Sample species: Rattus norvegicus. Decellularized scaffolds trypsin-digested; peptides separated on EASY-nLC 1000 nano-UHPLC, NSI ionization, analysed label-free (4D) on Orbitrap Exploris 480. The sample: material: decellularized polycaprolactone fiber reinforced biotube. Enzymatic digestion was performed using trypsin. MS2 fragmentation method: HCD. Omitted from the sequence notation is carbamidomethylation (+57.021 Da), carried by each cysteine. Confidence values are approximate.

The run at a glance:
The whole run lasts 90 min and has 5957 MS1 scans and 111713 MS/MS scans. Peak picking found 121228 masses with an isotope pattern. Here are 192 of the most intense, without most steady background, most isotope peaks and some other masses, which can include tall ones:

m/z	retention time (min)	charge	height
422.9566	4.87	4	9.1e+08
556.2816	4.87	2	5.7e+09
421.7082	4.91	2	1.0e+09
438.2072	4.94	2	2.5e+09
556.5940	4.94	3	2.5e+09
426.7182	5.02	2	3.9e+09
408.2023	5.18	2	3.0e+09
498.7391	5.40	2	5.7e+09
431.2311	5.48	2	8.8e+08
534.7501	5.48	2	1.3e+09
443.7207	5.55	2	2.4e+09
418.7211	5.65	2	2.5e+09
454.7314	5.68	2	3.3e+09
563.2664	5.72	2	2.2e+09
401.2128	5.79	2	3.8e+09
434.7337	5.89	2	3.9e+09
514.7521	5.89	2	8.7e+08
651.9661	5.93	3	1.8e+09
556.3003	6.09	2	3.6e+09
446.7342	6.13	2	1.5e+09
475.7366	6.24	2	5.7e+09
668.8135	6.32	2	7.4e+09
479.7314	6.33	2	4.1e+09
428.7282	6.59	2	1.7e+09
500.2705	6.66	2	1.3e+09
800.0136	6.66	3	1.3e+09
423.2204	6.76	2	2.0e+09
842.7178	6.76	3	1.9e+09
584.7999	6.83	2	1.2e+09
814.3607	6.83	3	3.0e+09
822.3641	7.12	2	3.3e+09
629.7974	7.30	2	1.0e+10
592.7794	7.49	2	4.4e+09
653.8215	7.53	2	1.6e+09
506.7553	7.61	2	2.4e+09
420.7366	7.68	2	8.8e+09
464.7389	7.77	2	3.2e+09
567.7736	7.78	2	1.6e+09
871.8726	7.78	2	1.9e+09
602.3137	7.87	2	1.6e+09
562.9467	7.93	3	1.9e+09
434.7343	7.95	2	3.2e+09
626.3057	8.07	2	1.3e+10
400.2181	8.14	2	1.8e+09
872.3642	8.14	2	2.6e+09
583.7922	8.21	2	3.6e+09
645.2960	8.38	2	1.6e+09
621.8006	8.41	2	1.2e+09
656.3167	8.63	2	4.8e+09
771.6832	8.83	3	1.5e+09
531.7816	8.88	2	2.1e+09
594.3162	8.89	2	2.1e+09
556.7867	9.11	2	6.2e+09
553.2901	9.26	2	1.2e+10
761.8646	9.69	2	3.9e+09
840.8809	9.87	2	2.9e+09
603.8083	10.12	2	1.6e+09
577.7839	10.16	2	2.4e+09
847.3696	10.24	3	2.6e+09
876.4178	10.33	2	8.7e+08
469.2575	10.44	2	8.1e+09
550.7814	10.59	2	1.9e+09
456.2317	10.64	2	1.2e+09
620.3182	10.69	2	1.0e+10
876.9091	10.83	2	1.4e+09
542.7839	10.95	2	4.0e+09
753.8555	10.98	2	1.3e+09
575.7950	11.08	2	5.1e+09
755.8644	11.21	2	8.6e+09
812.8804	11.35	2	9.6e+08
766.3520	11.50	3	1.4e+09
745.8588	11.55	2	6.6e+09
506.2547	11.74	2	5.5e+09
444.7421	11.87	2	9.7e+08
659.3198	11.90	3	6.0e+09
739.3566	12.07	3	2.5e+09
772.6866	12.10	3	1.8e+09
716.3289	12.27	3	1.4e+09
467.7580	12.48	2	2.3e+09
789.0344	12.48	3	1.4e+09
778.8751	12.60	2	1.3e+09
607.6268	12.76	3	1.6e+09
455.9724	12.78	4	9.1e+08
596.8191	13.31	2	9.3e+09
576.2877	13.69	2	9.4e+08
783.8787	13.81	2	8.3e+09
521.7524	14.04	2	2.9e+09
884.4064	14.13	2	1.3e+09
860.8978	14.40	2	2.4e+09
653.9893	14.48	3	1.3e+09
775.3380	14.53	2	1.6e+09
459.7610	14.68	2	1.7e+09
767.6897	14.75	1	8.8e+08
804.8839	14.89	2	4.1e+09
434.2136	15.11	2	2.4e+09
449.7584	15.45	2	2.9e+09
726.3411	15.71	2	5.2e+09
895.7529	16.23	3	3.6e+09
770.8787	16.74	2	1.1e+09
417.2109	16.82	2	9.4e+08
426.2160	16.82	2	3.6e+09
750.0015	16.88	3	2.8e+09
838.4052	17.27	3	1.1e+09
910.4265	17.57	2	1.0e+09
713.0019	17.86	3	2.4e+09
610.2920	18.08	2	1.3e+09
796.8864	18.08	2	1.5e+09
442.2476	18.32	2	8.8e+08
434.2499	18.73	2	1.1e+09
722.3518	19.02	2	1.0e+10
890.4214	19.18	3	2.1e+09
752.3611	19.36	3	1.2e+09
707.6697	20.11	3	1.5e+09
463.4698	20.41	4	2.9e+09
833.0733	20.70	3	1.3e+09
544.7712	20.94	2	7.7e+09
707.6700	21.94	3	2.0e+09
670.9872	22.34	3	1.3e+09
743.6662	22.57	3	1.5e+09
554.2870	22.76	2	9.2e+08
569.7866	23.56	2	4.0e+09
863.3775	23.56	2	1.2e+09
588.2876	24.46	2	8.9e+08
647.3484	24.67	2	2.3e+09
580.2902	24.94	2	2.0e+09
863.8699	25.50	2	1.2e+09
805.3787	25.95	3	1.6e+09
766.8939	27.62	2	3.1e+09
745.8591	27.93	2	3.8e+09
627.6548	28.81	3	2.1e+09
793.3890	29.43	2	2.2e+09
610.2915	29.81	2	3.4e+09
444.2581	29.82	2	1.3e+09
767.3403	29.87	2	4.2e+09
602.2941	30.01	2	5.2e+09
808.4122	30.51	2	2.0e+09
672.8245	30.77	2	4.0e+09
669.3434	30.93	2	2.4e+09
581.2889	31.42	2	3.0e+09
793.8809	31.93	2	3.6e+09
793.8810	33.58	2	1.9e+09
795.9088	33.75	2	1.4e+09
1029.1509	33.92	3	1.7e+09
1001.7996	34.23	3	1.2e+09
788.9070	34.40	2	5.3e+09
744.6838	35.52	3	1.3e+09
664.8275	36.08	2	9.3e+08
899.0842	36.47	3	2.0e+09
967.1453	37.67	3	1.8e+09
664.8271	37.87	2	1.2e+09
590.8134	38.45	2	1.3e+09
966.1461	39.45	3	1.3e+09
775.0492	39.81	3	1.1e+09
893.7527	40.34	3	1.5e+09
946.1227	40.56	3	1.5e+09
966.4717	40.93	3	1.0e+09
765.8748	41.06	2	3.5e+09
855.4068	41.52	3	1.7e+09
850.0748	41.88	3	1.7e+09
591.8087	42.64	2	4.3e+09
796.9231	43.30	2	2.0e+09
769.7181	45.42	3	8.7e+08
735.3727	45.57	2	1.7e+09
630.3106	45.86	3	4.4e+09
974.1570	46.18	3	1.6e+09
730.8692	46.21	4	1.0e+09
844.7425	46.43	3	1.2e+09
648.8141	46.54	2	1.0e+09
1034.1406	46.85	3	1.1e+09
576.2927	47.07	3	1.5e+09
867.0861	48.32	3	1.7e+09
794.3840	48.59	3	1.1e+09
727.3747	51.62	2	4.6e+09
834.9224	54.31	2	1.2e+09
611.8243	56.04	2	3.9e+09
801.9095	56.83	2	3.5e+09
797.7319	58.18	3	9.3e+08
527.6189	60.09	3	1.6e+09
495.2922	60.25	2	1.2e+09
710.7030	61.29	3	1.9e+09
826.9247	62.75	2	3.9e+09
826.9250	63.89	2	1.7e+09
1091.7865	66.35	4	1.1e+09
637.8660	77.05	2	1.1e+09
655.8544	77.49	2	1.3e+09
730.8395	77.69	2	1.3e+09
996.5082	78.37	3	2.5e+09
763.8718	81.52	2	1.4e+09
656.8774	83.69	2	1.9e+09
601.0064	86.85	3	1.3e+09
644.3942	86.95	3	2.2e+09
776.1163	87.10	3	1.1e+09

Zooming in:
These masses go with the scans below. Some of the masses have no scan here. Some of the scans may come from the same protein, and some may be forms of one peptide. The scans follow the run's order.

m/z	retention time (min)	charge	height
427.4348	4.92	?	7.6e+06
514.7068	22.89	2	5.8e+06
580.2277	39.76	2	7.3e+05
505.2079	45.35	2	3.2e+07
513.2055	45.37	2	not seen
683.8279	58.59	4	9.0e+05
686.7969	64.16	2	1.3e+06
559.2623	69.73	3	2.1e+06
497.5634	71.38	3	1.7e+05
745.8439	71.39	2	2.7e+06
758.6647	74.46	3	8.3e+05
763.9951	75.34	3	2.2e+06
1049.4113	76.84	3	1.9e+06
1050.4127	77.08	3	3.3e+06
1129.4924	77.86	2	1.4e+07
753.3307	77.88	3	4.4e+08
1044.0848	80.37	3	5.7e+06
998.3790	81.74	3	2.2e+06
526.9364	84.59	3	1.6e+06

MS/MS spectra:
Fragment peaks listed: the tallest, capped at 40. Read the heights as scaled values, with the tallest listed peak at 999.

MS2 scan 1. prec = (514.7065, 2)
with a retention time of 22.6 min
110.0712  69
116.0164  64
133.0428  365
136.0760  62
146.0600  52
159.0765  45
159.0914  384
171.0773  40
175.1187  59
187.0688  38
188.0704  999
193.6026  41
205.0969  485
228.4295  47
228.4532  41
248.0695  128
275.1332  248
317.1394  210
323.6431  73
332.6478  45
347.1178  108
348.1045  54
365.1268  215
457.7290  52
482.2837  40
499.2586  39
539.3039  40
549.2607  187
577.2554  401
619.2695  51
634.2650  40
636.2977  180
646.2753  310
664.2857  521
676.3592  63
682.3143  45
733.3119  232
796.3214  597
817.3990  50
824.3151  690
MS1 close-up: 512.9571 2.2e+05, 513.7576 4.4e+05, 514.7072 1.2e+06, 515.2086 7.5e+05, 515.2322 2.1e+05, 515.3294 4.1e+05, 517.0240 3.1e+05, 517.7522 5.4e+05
Matched peaks: 205.0969 = y1; 365.1268 = y2; 317.1394 = b2; 577.2554 = b4; 664.2857 = b5; 332.6478 = b5++; 824.3151 = b6; 347.1178 = y2-H2O; 646.2753 = b5-H2O; 323.6431 = b5-H2O++; 549.2607 = a4; 796.3214 = a6; 248.0695 = internal SC; 133.0428 = immonium C(cam); 136.0760 = immonium Y; 159.0914 = immonium W
Rank 1: RCPYSCW
Certainty: 0.95

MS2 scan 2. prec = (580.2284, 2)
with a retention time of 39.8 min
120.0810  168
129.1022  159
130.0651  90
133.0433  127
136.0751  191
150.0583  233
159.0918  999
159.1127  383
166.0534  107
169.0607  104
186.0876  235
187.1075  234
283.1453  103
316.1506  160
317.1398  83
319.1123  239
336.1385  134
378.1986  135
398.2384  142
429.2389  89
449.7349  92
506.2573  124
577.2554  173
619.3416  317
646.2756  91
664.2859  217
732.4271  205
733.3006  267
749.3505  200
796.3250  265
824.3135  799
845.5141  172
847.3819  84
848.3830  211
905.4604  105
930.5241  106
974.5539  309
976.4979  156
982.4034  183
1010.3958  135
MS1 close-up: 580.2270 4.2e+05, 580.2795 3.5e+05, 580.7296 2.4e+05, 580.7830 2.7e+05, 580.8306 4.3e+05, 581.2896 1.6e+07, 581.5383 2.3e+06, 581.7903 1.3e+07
Compared with scan 1, the neutral mass is about 131.04 Da heavier. The peaks in common include scan 1's b2, b4, b5 and b6. Shifted by that mass: that scan's y1 to 336.1385 (y2 here).
Matched peaks: 150.0583 = y1; 336.1385 = y2; 317.1398 = b2; 577.2554 = b4; 664.2859 = b5; 824.3135 = b6; 1010.3958 = b7; 646.2756 = b5-H2O; 796.3250 = a6; 982.4034 = a7; 133.0433 = immonium C(cam); 136.0751 = immonium Y; 159.0918 = immonium W
Rank 1: RCPYSCWM
Certainty: 0.99

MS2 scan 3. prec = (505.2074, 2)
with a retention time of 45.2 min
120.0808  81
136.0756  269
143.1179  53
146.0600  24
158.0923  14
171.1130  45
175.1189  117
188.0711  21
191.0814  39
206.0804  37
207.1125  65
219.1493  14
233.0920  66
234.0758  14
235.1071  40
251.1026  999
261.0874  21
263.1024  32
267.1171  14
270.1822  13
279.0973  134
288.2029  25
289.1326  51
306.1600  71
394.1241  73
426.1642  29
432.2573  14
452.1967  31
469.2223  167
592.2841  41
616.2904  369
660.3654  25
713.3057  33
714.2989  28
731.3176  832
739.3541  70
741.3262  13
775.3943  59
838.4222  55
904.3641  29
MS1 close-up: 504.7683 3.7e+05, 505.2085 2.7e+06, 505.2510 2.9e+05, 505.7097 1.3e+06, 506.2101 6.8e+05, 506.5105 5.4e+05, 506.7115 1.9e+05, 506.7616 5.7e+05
Matched peaks: 175.1189 = y1; 306.1600 = y2; 469.2223 = y3; 616.2904 = y4; 731.3176 = y5; 279.0973 = b2; 394.1241 = b3; 158.0923 = y1-NH3; 289.1326 = y2-NH3; 452.1967 = y3-NH3; 713.3057 = y5-H2O; 261.0874 = b2-H2O; 251.1026 = a2; 235.1071 = internal DF-CO; 263.1024 = internal DF; 426.1642 = internal YDF; 120.0808 = immonium F; 136.0756 = immonium Y
Rank 1: DYDFYMR
Certainty: 0.99

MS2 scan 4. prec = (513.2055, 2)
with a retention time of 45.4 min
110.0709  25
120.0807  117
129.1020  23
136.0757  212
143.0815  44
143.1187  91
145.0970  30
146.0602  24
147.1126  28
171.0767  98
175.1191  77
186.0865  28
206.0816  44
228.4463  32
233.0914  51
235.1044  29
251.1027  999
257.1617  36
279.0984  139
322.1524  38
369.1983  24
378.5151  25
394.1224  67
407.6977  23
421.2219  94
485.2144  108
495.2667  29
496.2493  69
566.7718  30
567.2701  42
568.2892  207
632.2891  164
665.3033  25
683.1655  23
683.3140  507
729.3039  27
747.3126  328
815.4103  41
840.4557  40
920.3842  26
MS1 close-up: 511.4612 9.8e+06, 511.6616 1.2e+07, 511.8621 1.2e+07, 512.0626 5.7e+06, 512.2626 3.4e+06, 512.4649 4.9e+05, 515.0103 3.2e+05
Compared with scan 3, the neutral mass is about 16.00 Da heavier. The peaks in common include that scan's b2, b3 and y1. Shifted by that mass: that scan's y2 to 322.1524, y3 to 485.2144, y4 to 632.2891, y5 to 747.3126.
Matched peaks: 175.1191 = y1; 322.1524 = y2; 485.2144 = y3; 632.2891 = y4; 747.3126 = y5; 279.0984 = b2; 394.1224 = b3; 421.2219 = y3-CH4SO; 568.2892 = y4-CH4SO; 683.3140 = y5-CH4SO; 729.3039 = y5-H2O; 251.1027 = a2; 120.0807 = immonium F; 136.0757 = immonium Y
Rank 1: DYDFYM(ox)R
Certainty: 0.99

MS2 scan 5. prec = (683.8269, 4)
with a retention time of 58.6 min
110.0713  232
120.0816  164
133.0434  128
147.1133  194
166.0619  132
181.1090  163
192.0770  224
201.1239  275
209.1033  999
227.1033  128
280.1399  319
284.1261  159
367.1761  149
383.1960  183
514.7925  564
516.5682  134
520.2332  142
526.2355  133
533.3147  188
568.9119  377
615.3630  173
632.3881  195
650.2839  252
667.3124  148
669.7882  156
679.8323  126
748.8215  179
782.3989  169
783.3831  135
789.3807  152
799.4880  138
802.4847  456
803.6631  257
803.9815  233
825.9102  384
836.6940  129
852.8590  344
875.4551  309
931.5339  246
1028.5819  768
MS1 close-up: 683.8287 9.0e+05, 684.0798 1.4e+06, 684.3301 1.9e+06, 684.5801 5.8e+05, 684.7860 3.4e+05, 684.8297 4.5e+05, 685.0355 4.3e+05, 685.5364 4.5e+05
Matched peaks: 147.1133 = y1; 533.3147 = y4; 632.3881 = y5; 802.4847 = y7; 931.5339 = y8; 1028.5819 = y9; 514.7925 = y9++; 789.3807 = y20+++; 209.1033 = b2; 280.1399 = b3; 367.1761 = b4; 650.2839 = b7; 852.8590 = b15++; 568.9119 = b15+++; 615.3630 = y5-NH3; 181.1090 = a2; 227.1033 = internal EP; 284.1261 = internal PAD; 110.0713 = immonium H; 133.0434 = immonium C(cam)
Rank 1: AHASPADLCHYHSQEPEGLVCLLK
Certainty: 0.90

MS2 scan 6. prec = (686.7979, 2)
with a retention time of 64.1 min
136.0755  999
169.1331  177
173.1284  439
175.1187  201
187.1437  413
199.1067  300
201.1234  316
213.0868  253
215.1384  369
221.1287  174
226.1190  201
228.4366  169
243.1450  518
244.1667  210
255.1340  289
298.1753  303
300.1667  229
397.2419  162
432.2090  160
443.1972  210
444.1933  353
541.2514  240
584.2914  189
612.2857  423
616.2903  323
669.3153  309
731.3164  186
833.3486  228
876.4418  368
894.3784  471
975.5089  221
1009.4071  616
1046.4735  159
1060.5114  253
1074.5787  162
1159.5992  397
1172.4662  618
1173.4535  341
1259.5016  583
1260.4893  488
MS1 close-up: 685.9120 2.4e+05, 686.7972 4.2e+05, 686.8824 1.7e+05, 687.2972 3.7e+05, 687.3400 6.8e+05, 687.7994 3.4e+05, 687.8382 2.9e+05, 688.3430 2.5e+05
Compared with scan 3, this peptide measures about 363.18 Da heavier. Shared peaks include scan 3's y1, y4 and y5.
Matched peaks: 175.1187 = y1; 616.2903 = y4; 731.3164 = y5; 894.3784 = y6; 1009.4071 = y7; 1172.4662 = y8; 1259.5016 = y9; 201.1234 = b2; 173.1284 = a2; 136.0755 = immonium Y
Rank 1: ISYDYDFYMR
Certainty: 0.99

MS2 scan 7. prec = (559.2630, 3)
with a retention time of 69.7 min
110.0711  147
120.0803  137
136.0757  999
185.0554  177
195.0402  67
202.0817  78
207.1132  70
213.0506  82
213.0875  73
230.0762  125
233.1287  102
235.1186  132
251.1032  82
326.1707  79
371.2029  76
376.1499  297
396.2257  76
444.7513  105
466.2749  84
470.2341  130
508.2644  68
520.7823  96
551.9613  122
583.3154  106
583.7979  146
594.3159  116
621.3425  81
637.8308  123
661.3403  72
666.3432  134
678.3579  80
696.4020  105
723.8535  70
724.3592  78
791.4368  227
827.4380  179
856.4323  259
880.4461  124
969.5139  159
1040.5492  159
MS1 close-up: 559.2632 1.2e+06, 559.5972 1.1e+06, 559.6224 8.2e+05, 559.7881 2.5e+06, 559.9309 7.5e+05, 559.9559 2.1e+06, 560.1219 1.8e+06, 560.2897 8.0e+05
Matched peaks: 470.2341 = y4; 583.3154 = y5; 696.4020 = y6; 856.4323 = y7; 969.5139 = y8; 1040.5492 = y9; 520.7823 = y9++; 594.3159 = y10++; 637.8308 = y11++; 666.3432 = y12++; 723.8535 = y13++; 230.0762 = b2; 213.0506 = b2-NH3; 202.0817 = a2; 110.0711 = immonium H; 120.0803 = immonium F; 724.3592 = y13++ isotope
Rank 1: DNN(deam)GSFALCLLHEGK
Certainty: 0.90

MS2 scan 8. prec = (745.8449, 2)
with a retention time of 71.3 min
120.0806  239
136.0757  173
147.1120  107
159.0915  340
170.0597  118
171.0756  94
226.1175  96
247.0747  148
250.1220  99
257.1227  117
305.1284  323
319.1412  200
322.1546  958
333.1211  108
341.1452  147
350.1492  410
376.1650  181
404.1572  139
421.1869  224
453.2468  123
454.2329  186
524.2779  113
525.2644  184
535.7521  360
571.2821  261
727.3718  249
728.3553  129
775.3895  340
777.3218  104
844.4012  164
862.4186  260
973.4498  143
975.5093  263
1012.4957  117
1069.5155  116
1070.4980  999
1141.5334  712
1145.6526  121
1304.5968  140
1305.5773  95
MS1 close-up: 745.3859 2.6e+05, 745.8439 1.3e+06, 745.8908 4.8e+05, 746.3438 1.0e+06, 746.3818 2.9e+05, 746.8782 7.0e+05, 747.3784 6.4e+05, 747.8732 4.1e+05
Matched peaks: 147.1120 = y1; 571.2821 = y4; 844.4012 = y6; 973.4498 = y7; 1070.4980 = y8; 535.7521 = y8++; 1141.5334 = y9; 1304.5968 = y10; 350.1492 = b2; 421.1869 = b3; 322.1546 = a2; 777.3218 = internal PECINY; 120.0806 = immonium F; 136.0757 = immonium Y; 159.0915 = immonium W
Rank 1: WYAPECINYFK
Certainty: 0.99

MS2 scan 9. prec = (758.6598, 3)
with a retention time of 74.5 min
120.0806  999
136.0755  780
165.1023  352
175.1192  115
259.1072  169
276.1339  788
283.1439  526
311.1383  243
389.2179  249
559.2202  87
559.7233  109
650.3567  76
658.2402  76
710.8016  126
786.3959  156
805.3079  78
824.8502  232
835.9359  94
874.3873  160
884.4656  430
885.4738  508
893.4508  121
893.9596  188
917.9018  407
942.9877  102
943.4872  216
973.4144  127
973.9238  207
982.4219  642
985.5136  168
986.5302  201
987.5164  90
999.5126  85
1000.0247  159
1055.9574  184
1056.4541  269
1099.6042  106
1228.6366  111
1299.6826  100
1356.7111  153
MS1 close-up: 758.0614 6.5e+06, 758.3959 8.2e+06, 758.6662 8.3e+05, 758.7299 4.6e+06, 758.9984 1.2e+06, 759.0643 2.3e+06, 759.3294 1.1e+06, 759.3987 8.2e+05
Matched peaks: 175.1192 = y1; 658.2402 = y4; 805.3079 = y5; 710.8016 = y9++; 824.8502 = y11++; 874.3873 = y12++; 917.9018 = y13++; 982.4219 = y14++; 1055.9574 = y15++; 311.1383 = b2; 973.4144 = y14-H2O++; 283.1439 = a2; 276.1339 = internal QF; 120.0806 = immonium F; 136.0755 = immonium Y; 973.9238 = y14-H2O++ isotope; 1056.4541 = y15++ isotope
Rank 1: YFESVLDREW(ox)QFYCCR
Certainty: 0.70

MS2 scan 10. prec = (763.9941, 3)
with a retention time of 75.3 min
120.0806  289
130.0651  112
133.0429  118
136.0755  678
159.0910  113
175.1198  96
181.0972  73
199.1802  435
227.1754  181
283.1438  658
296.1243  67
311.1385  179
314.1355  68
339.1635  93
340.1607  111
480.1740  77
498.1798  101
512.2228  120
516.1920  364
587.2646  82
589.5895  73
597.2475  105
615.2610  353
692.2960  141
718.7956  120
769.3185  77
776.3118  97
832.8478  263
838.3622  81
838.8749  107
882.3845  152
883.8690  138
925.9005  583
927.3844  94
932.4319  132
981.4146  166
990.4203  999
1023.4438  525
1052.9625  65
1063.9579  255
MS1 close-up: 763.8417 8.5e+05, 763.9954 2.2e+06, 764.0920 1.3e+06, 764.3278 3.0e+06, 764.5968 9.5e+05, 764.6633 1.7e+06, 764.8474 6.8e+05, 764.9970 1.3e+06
Matched peaks: 175.1198 = y1; 718.7956 = y9++; 776.3118 = y10++; 832.8478 = y11++; 882.3845 = y12++; 925.9005 = y13++; 990.4203 = y14++; 1063.9579 = y15++; 311.1385 = b2; 981.4146 = y14-H2O++; 283.1438 = a2; 120.0806 = immonium F; 133.0429 = immonium C(cam); 136.0755 = immonium Y; 159.0910 = immonium W
Rank 1: YFESVLDREW(diox)QFYCCR
Certainty: 0.80

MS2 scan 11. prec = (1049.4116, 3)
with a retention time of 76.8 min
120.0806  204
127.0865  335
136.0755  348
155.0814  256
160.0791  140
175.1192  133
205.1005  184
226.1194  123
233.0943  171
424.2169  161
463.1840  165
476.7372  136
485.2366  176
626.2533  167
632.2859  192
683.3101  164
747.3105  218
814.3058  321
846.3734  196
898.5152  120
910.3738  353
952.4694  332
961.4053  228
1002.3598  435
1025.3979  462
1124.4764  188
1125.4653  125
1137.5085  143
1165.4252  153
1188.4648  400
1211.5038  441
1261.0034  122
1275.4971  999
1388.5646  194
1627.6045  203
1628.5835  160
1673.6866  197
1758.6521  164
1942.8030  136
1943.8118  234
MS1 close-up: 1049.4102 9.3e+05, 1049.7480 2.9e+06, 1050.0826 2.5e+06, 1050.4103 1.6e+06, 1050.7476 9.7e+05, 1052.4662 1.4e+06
Compared with scan 4, the neutral mass is about 2120.82 Da heavier. The peaks in common include that scan's y1, y4 and y5.
Matched peaks: 175.1192 = y1; 632.2859 = y4; 747.3105 = y5; 910.3738 = y6; 1025.3979 = y7; 1188.4648 = y8; 1275.4971 = y9; 1388.5646 = y10; 1261.0034 = y20++; 233.0943 = b2; 463.1840 = b4; 626.2533 = b5; 1627.6045 = b14; 814.3058 = b14++; 1758.6521 = b15; 683.3101 = y5-CH4SO; 846.3734 = y6-CH4SO; 961.4053 = y7-CH4SO; 1211.5038 = y9-CH4SO; 205.1005 = a2; 127.0865 = internal PG-CO; 155.0814 = internal PG; 120.0806 = immonium F; 136.0755 = immonium Y
Rank 1: MTTEYPGHYGEDMDMISYDYDFYM(ox)R
Certainty: 0.99

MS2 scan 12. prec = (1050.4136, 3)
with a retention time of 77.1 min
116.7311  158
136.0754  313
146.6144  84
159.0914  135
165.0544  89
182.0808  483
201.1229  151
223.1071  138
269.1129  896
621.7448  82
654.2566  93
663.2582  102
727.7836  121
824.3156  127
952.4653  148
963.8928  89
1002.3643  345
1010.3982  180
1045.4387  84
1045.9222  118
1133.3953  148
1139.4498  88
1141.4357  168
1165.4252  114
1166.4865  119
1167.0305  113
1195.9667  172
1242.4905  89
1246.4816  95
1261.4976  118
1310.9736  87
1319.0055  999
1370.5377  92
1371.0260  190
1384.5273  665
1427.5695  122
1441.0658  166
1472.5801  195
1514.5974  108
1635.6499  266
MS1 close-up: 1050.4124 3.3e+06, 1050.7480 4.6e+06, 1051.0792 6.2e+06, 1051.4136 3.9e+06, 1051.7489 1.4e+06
Matched peaks: 182.0808 = y1; 269.1129 = y2; 1514.5974 = y13; 824.3156 = b6; 1010.3982 = b7; 1141.4357 = b8; 1242.4905 = b9; 621.7448 = b9++; 1472.5801 = b11; 1635.6499 = b12; 963.8928 = b15++; 1045.4387 = b16++; 1195.9667 = b19++; 1261.4976 = b20++; 1319.0055 = b21++; 1384.5273 = b22++; 1441.0658 = b23++; 663.2582 = b10-H2O++; 727.7836 = b11-H2O++; 201.1229 = internal IS; 136.0754 = immonium Y; 159.0914 = immonium W
Rank 1: RCPYSCWMTTEYPGHYGEDMDMISY
Certainty: 0.99

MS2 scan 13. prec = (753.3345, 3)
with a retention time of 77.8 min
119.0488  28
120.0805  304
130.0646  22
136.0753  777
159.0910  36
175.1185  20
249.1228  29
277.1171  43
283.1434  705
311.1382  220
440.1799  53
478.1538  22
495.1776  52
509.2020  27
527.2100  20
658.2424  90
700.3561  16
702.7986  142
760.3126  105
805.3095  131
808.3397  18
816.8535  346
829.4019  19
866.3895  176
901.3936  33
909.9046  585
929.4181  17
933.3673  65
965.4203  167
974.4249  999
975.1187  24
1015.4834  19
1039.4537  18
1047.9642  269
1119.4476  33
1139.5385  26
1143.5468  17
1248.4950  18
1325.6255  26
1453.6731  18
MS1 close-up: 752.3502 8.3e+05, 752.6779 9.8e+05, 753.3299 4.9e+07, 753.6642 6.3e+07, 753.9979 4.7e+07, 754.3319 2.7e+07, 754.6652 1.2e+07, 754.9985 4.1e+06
Matched peaks: 175.1185 = y1; 495.1776 = y3; 658.2424 = y4; 805.3095 = y5; 933.3673 = y6; 1119.4476 = y7; 1248.4950 = y8; 702.7986 = y9++; 760.3126 = y10++; 816.8535 = y11++; 866.3895 = y12++; 909.9046 = y13++; 974.4249 = y14++; 1047.9642 = y15++; 311.1382 = b2; 440.1799 = b3; 527.2100 = b4; 1139.5385 = b9; 1453.6731 = b11; 478.1538 = y3-NH3; 808.3397 = y11-NH3++; 901.3936 = y13-NH3++; 965.4203 = y14-H2O++; 1039.4537 = y15-NH3++; 509.2020 = b4-H2O; 283.1434 = a2; 249.1228 = internal FE-CO; 277.1171 = internal FE; 120.0805 = immonium F; 136.0753 = immonium Y; 159.0910 = immonium W
Rank 1: YFESVLDREWQFYCCR
Certainty: 0.99

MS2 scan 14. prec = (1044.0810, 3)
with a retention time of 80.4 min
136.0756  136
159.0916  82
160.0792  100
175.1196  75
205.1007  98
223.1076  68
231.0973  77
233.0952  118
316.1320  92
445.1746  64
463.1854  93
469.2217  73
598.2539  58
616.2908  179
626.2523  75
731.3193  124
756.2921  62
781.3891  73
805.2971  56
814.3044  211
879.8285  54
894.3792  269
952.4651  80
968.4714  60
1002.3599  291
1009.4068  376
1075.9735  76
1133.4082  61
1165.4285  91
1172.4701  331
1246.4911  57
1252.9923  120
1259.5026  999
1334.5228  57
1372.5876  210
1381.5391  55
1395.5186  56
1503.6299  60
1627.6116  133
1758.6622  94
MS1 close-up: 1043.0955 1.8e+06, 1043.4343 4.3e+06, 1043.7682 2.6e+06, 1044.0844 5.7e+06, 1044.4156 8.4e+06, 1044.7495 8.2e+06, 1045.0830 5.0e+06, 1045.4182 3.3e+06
Compared with scan 11, this peptide measures about 15.99 Da lighter. Recurring here: scan 11's b2, b4, b5, b14, b14++, b15 and y1. Shifted by that mass: scan 11's y4 to 616.2908, y5 to 731.3193, y6 to 894.3792, y7 to 1009.4068, y8 to 1172.4701.
Matched peaks: 175.1196 = y1; 469.2217 = y3; 616.2908 = y4; 731.3193 = y5; 894.3792 = y6; 1009.4068 = y7; 1172.4701 = y8; 1259.5026 = y9; 1372.5876 = y10; 1503.6299 = y11; 1252.9923 = y20++; 1334.5228 = y21++; 233.0952 = b2; 463.1854 = b4; 626.2523 = b5; 1381.5391 = b12; 1627.6116 = b14; 814.3044 = b14++; 1758.6622 = b15; 879.8285 = b15++; 316.1320 = b3-H2O; 445.1746 = b4-H2O; 805.2971 = b14-H2O++; 205.1007 = a2; 598.2539 = a5; 231.0973 = internal TE; 136.0756 = immonium Y
Rank 1: MTTEYPGHYGEDMDMISYDYDFYMR
Certainty: 0.99

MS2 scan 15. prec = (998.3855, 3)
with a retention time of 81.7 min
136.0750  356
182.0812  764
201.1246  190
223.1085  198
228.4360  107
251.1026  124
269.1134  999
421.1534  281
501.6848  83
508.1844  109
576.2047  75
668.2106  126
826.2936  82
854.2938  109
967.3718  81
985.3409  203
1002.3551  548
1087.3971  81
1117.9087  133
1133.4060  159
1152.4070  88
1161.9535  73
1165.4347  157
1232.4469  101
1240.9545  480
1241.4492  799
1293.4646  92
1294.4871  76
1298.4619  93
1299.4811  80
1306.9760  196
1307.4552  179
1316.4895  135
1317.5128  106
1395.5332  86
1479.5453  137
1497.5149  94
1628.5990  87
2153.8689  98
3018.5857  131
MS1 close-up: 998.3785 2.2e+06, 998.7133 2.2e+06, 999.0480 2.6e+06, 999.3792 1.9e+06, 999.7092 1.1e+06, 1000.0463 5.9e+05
Compared with scan 12, the neutral mass is about 156.08 Da lighter. Shared peaks include that scan's y1 and y2. Moved by the same mass, divided by the ion's charge: scan 12's b7 to 854.2938 (b6 here), b8 to 985.3409 (b7 here), b11 to 1316.4895 (b10 here), b12 to 1479.5453 (b11 here), b19++ to 1117.9087 (b18++ here).
Matched peaks: 182.0812 = y1; 269.1134 = y2; 421.1534 = b3; 508.1844 = b4; 668.2106 = b5; 854.2938 = b6; 985.3409 = b7; 1316.4895 = b10; 1479.5453 = b11; 967.3718 = b15++; 1117.9087 = b18++; 1240.9545 = b20++; 251.1026 = y2-H2O; 1298.4619 = b10-H2O; 201.1246 = internal IS; 136.0750 = immonium Y; 1241.4492 = b20++ isotope
Rank 1: CPYSCWMTTEYPGHYGEDMDMISY
Certainty: 0.90

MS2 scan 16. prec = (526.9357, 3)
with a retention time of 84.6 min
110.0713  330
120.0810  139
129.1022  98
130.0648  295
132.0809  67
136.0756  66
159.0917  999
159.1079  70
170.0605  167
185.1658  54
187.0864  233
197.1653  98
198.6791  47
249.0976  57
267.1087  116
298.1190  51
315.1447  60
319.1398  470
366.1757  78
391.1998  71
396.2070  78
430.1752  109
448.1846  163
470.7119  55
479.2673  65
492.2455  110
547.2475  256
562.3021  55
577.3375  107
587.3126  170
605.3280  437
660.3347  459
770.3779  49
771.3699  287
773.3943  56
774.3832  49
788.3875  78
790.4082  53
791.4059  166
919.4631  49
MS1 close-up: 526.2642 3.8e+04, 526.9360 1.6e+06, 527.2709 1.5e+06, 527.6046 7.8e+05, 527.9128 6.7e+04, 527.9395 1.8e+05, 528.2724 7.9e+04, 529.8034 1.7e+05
Matched peaks: 319.1398 = y2; 448.1846 = y3; 547.2475 = y4; 660.3347 = y5; 788.3875 = y6; 391.1998 = b3; 492.2455 = b4; 605.3280 = b5; 791.4059 = b6; 396.2070 = b6++; 919.4631 = b7; 430.1752 = y3-H2O; 770.3779 = y6-H2O; 771.3699 = y6-NH3; 587.3126 = b5-H2O; 773.3943 = b6-H2O; 774.3832 = b6-NH3; 577.3375 = a5; 249.0976 = internal EH-H2O; 267.1087 = internal EH; 315.1447 = internal WQ; 366.1757 = internal VEH; 110.0713 = immonium H; 120.0810 = immonium F; 136.0756 = immonium Y; 159.0917 = immonium W
Rank 1: KFDTLWQLVEHY
Certainty: 0.99

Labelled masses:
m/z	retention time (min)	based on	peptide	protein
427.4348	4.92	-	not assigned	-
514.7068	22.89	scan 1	RCPYSCW	Dpt
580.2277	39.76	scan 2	RCPYSCWM	Dpt
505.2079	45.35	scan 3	DYDFYMR	Dpt
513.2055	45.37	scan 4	DYDFYM(ox)R	Dpt
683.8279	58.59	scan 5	AHASPADLCHYHSQEPEGLVCLLK	Syk
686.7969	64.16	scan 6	ISYDYDFYMR	Dpt
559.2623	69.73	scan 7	DNN(deam)GSFALCLLHEGK	Syk
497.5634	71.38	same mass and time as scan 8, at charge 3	WYAPECINYFK	Syk
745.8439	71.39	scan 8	WYAPECINYFK	Syk
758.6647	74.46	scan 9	YFESVLDREW(ox)QFYCCR (uncertain)	Dpt, if the peptide is right
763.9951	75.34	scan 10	YFESVLDREW(diox)QFYCCR (uncertain)	Dpt, if the peptide is right
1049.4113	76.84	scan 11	MTTEYPGHYGEDMDMISYDYDFYM(ox)R	Dpt
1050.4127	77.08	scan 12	RCPYSCWMTTEYPGHYGEDMDMISY	Dpt
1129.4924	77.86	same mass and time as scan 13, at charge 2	YFESVLDREWQFYCCR	Dpt
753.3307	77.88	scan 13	YFESVLDREWQFYCCR	Dpt
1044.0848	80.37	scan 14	MTTEYPGHYGEDMDMISYDYDFYMR	Dpt
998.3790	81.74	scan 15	CPYSCWMTTEYPGHYGEDMDMISY	Dpt
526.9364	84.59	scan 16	KFDTLWQLVEHY	Syk

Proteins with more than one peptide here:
- Scans 1, 2, 3, 4, 6, 11, 12, 13, 14 and 15: 8 peptides of Dermatopontin (Predicted), isoform CRA_a (Dpt, A0A096MJF1). These scans cover residues 120-135 and 139-170 of its 202 residues. Scans 9 and 10 may belong here too.
- Scans 5, 7, 8 and 16: 4 peptides of Tyrosine-protein kinase SYK (Syk, Q64725). These scans cover residues 80-103, 197-211, 232-243 and 532-542 of its 629 residues.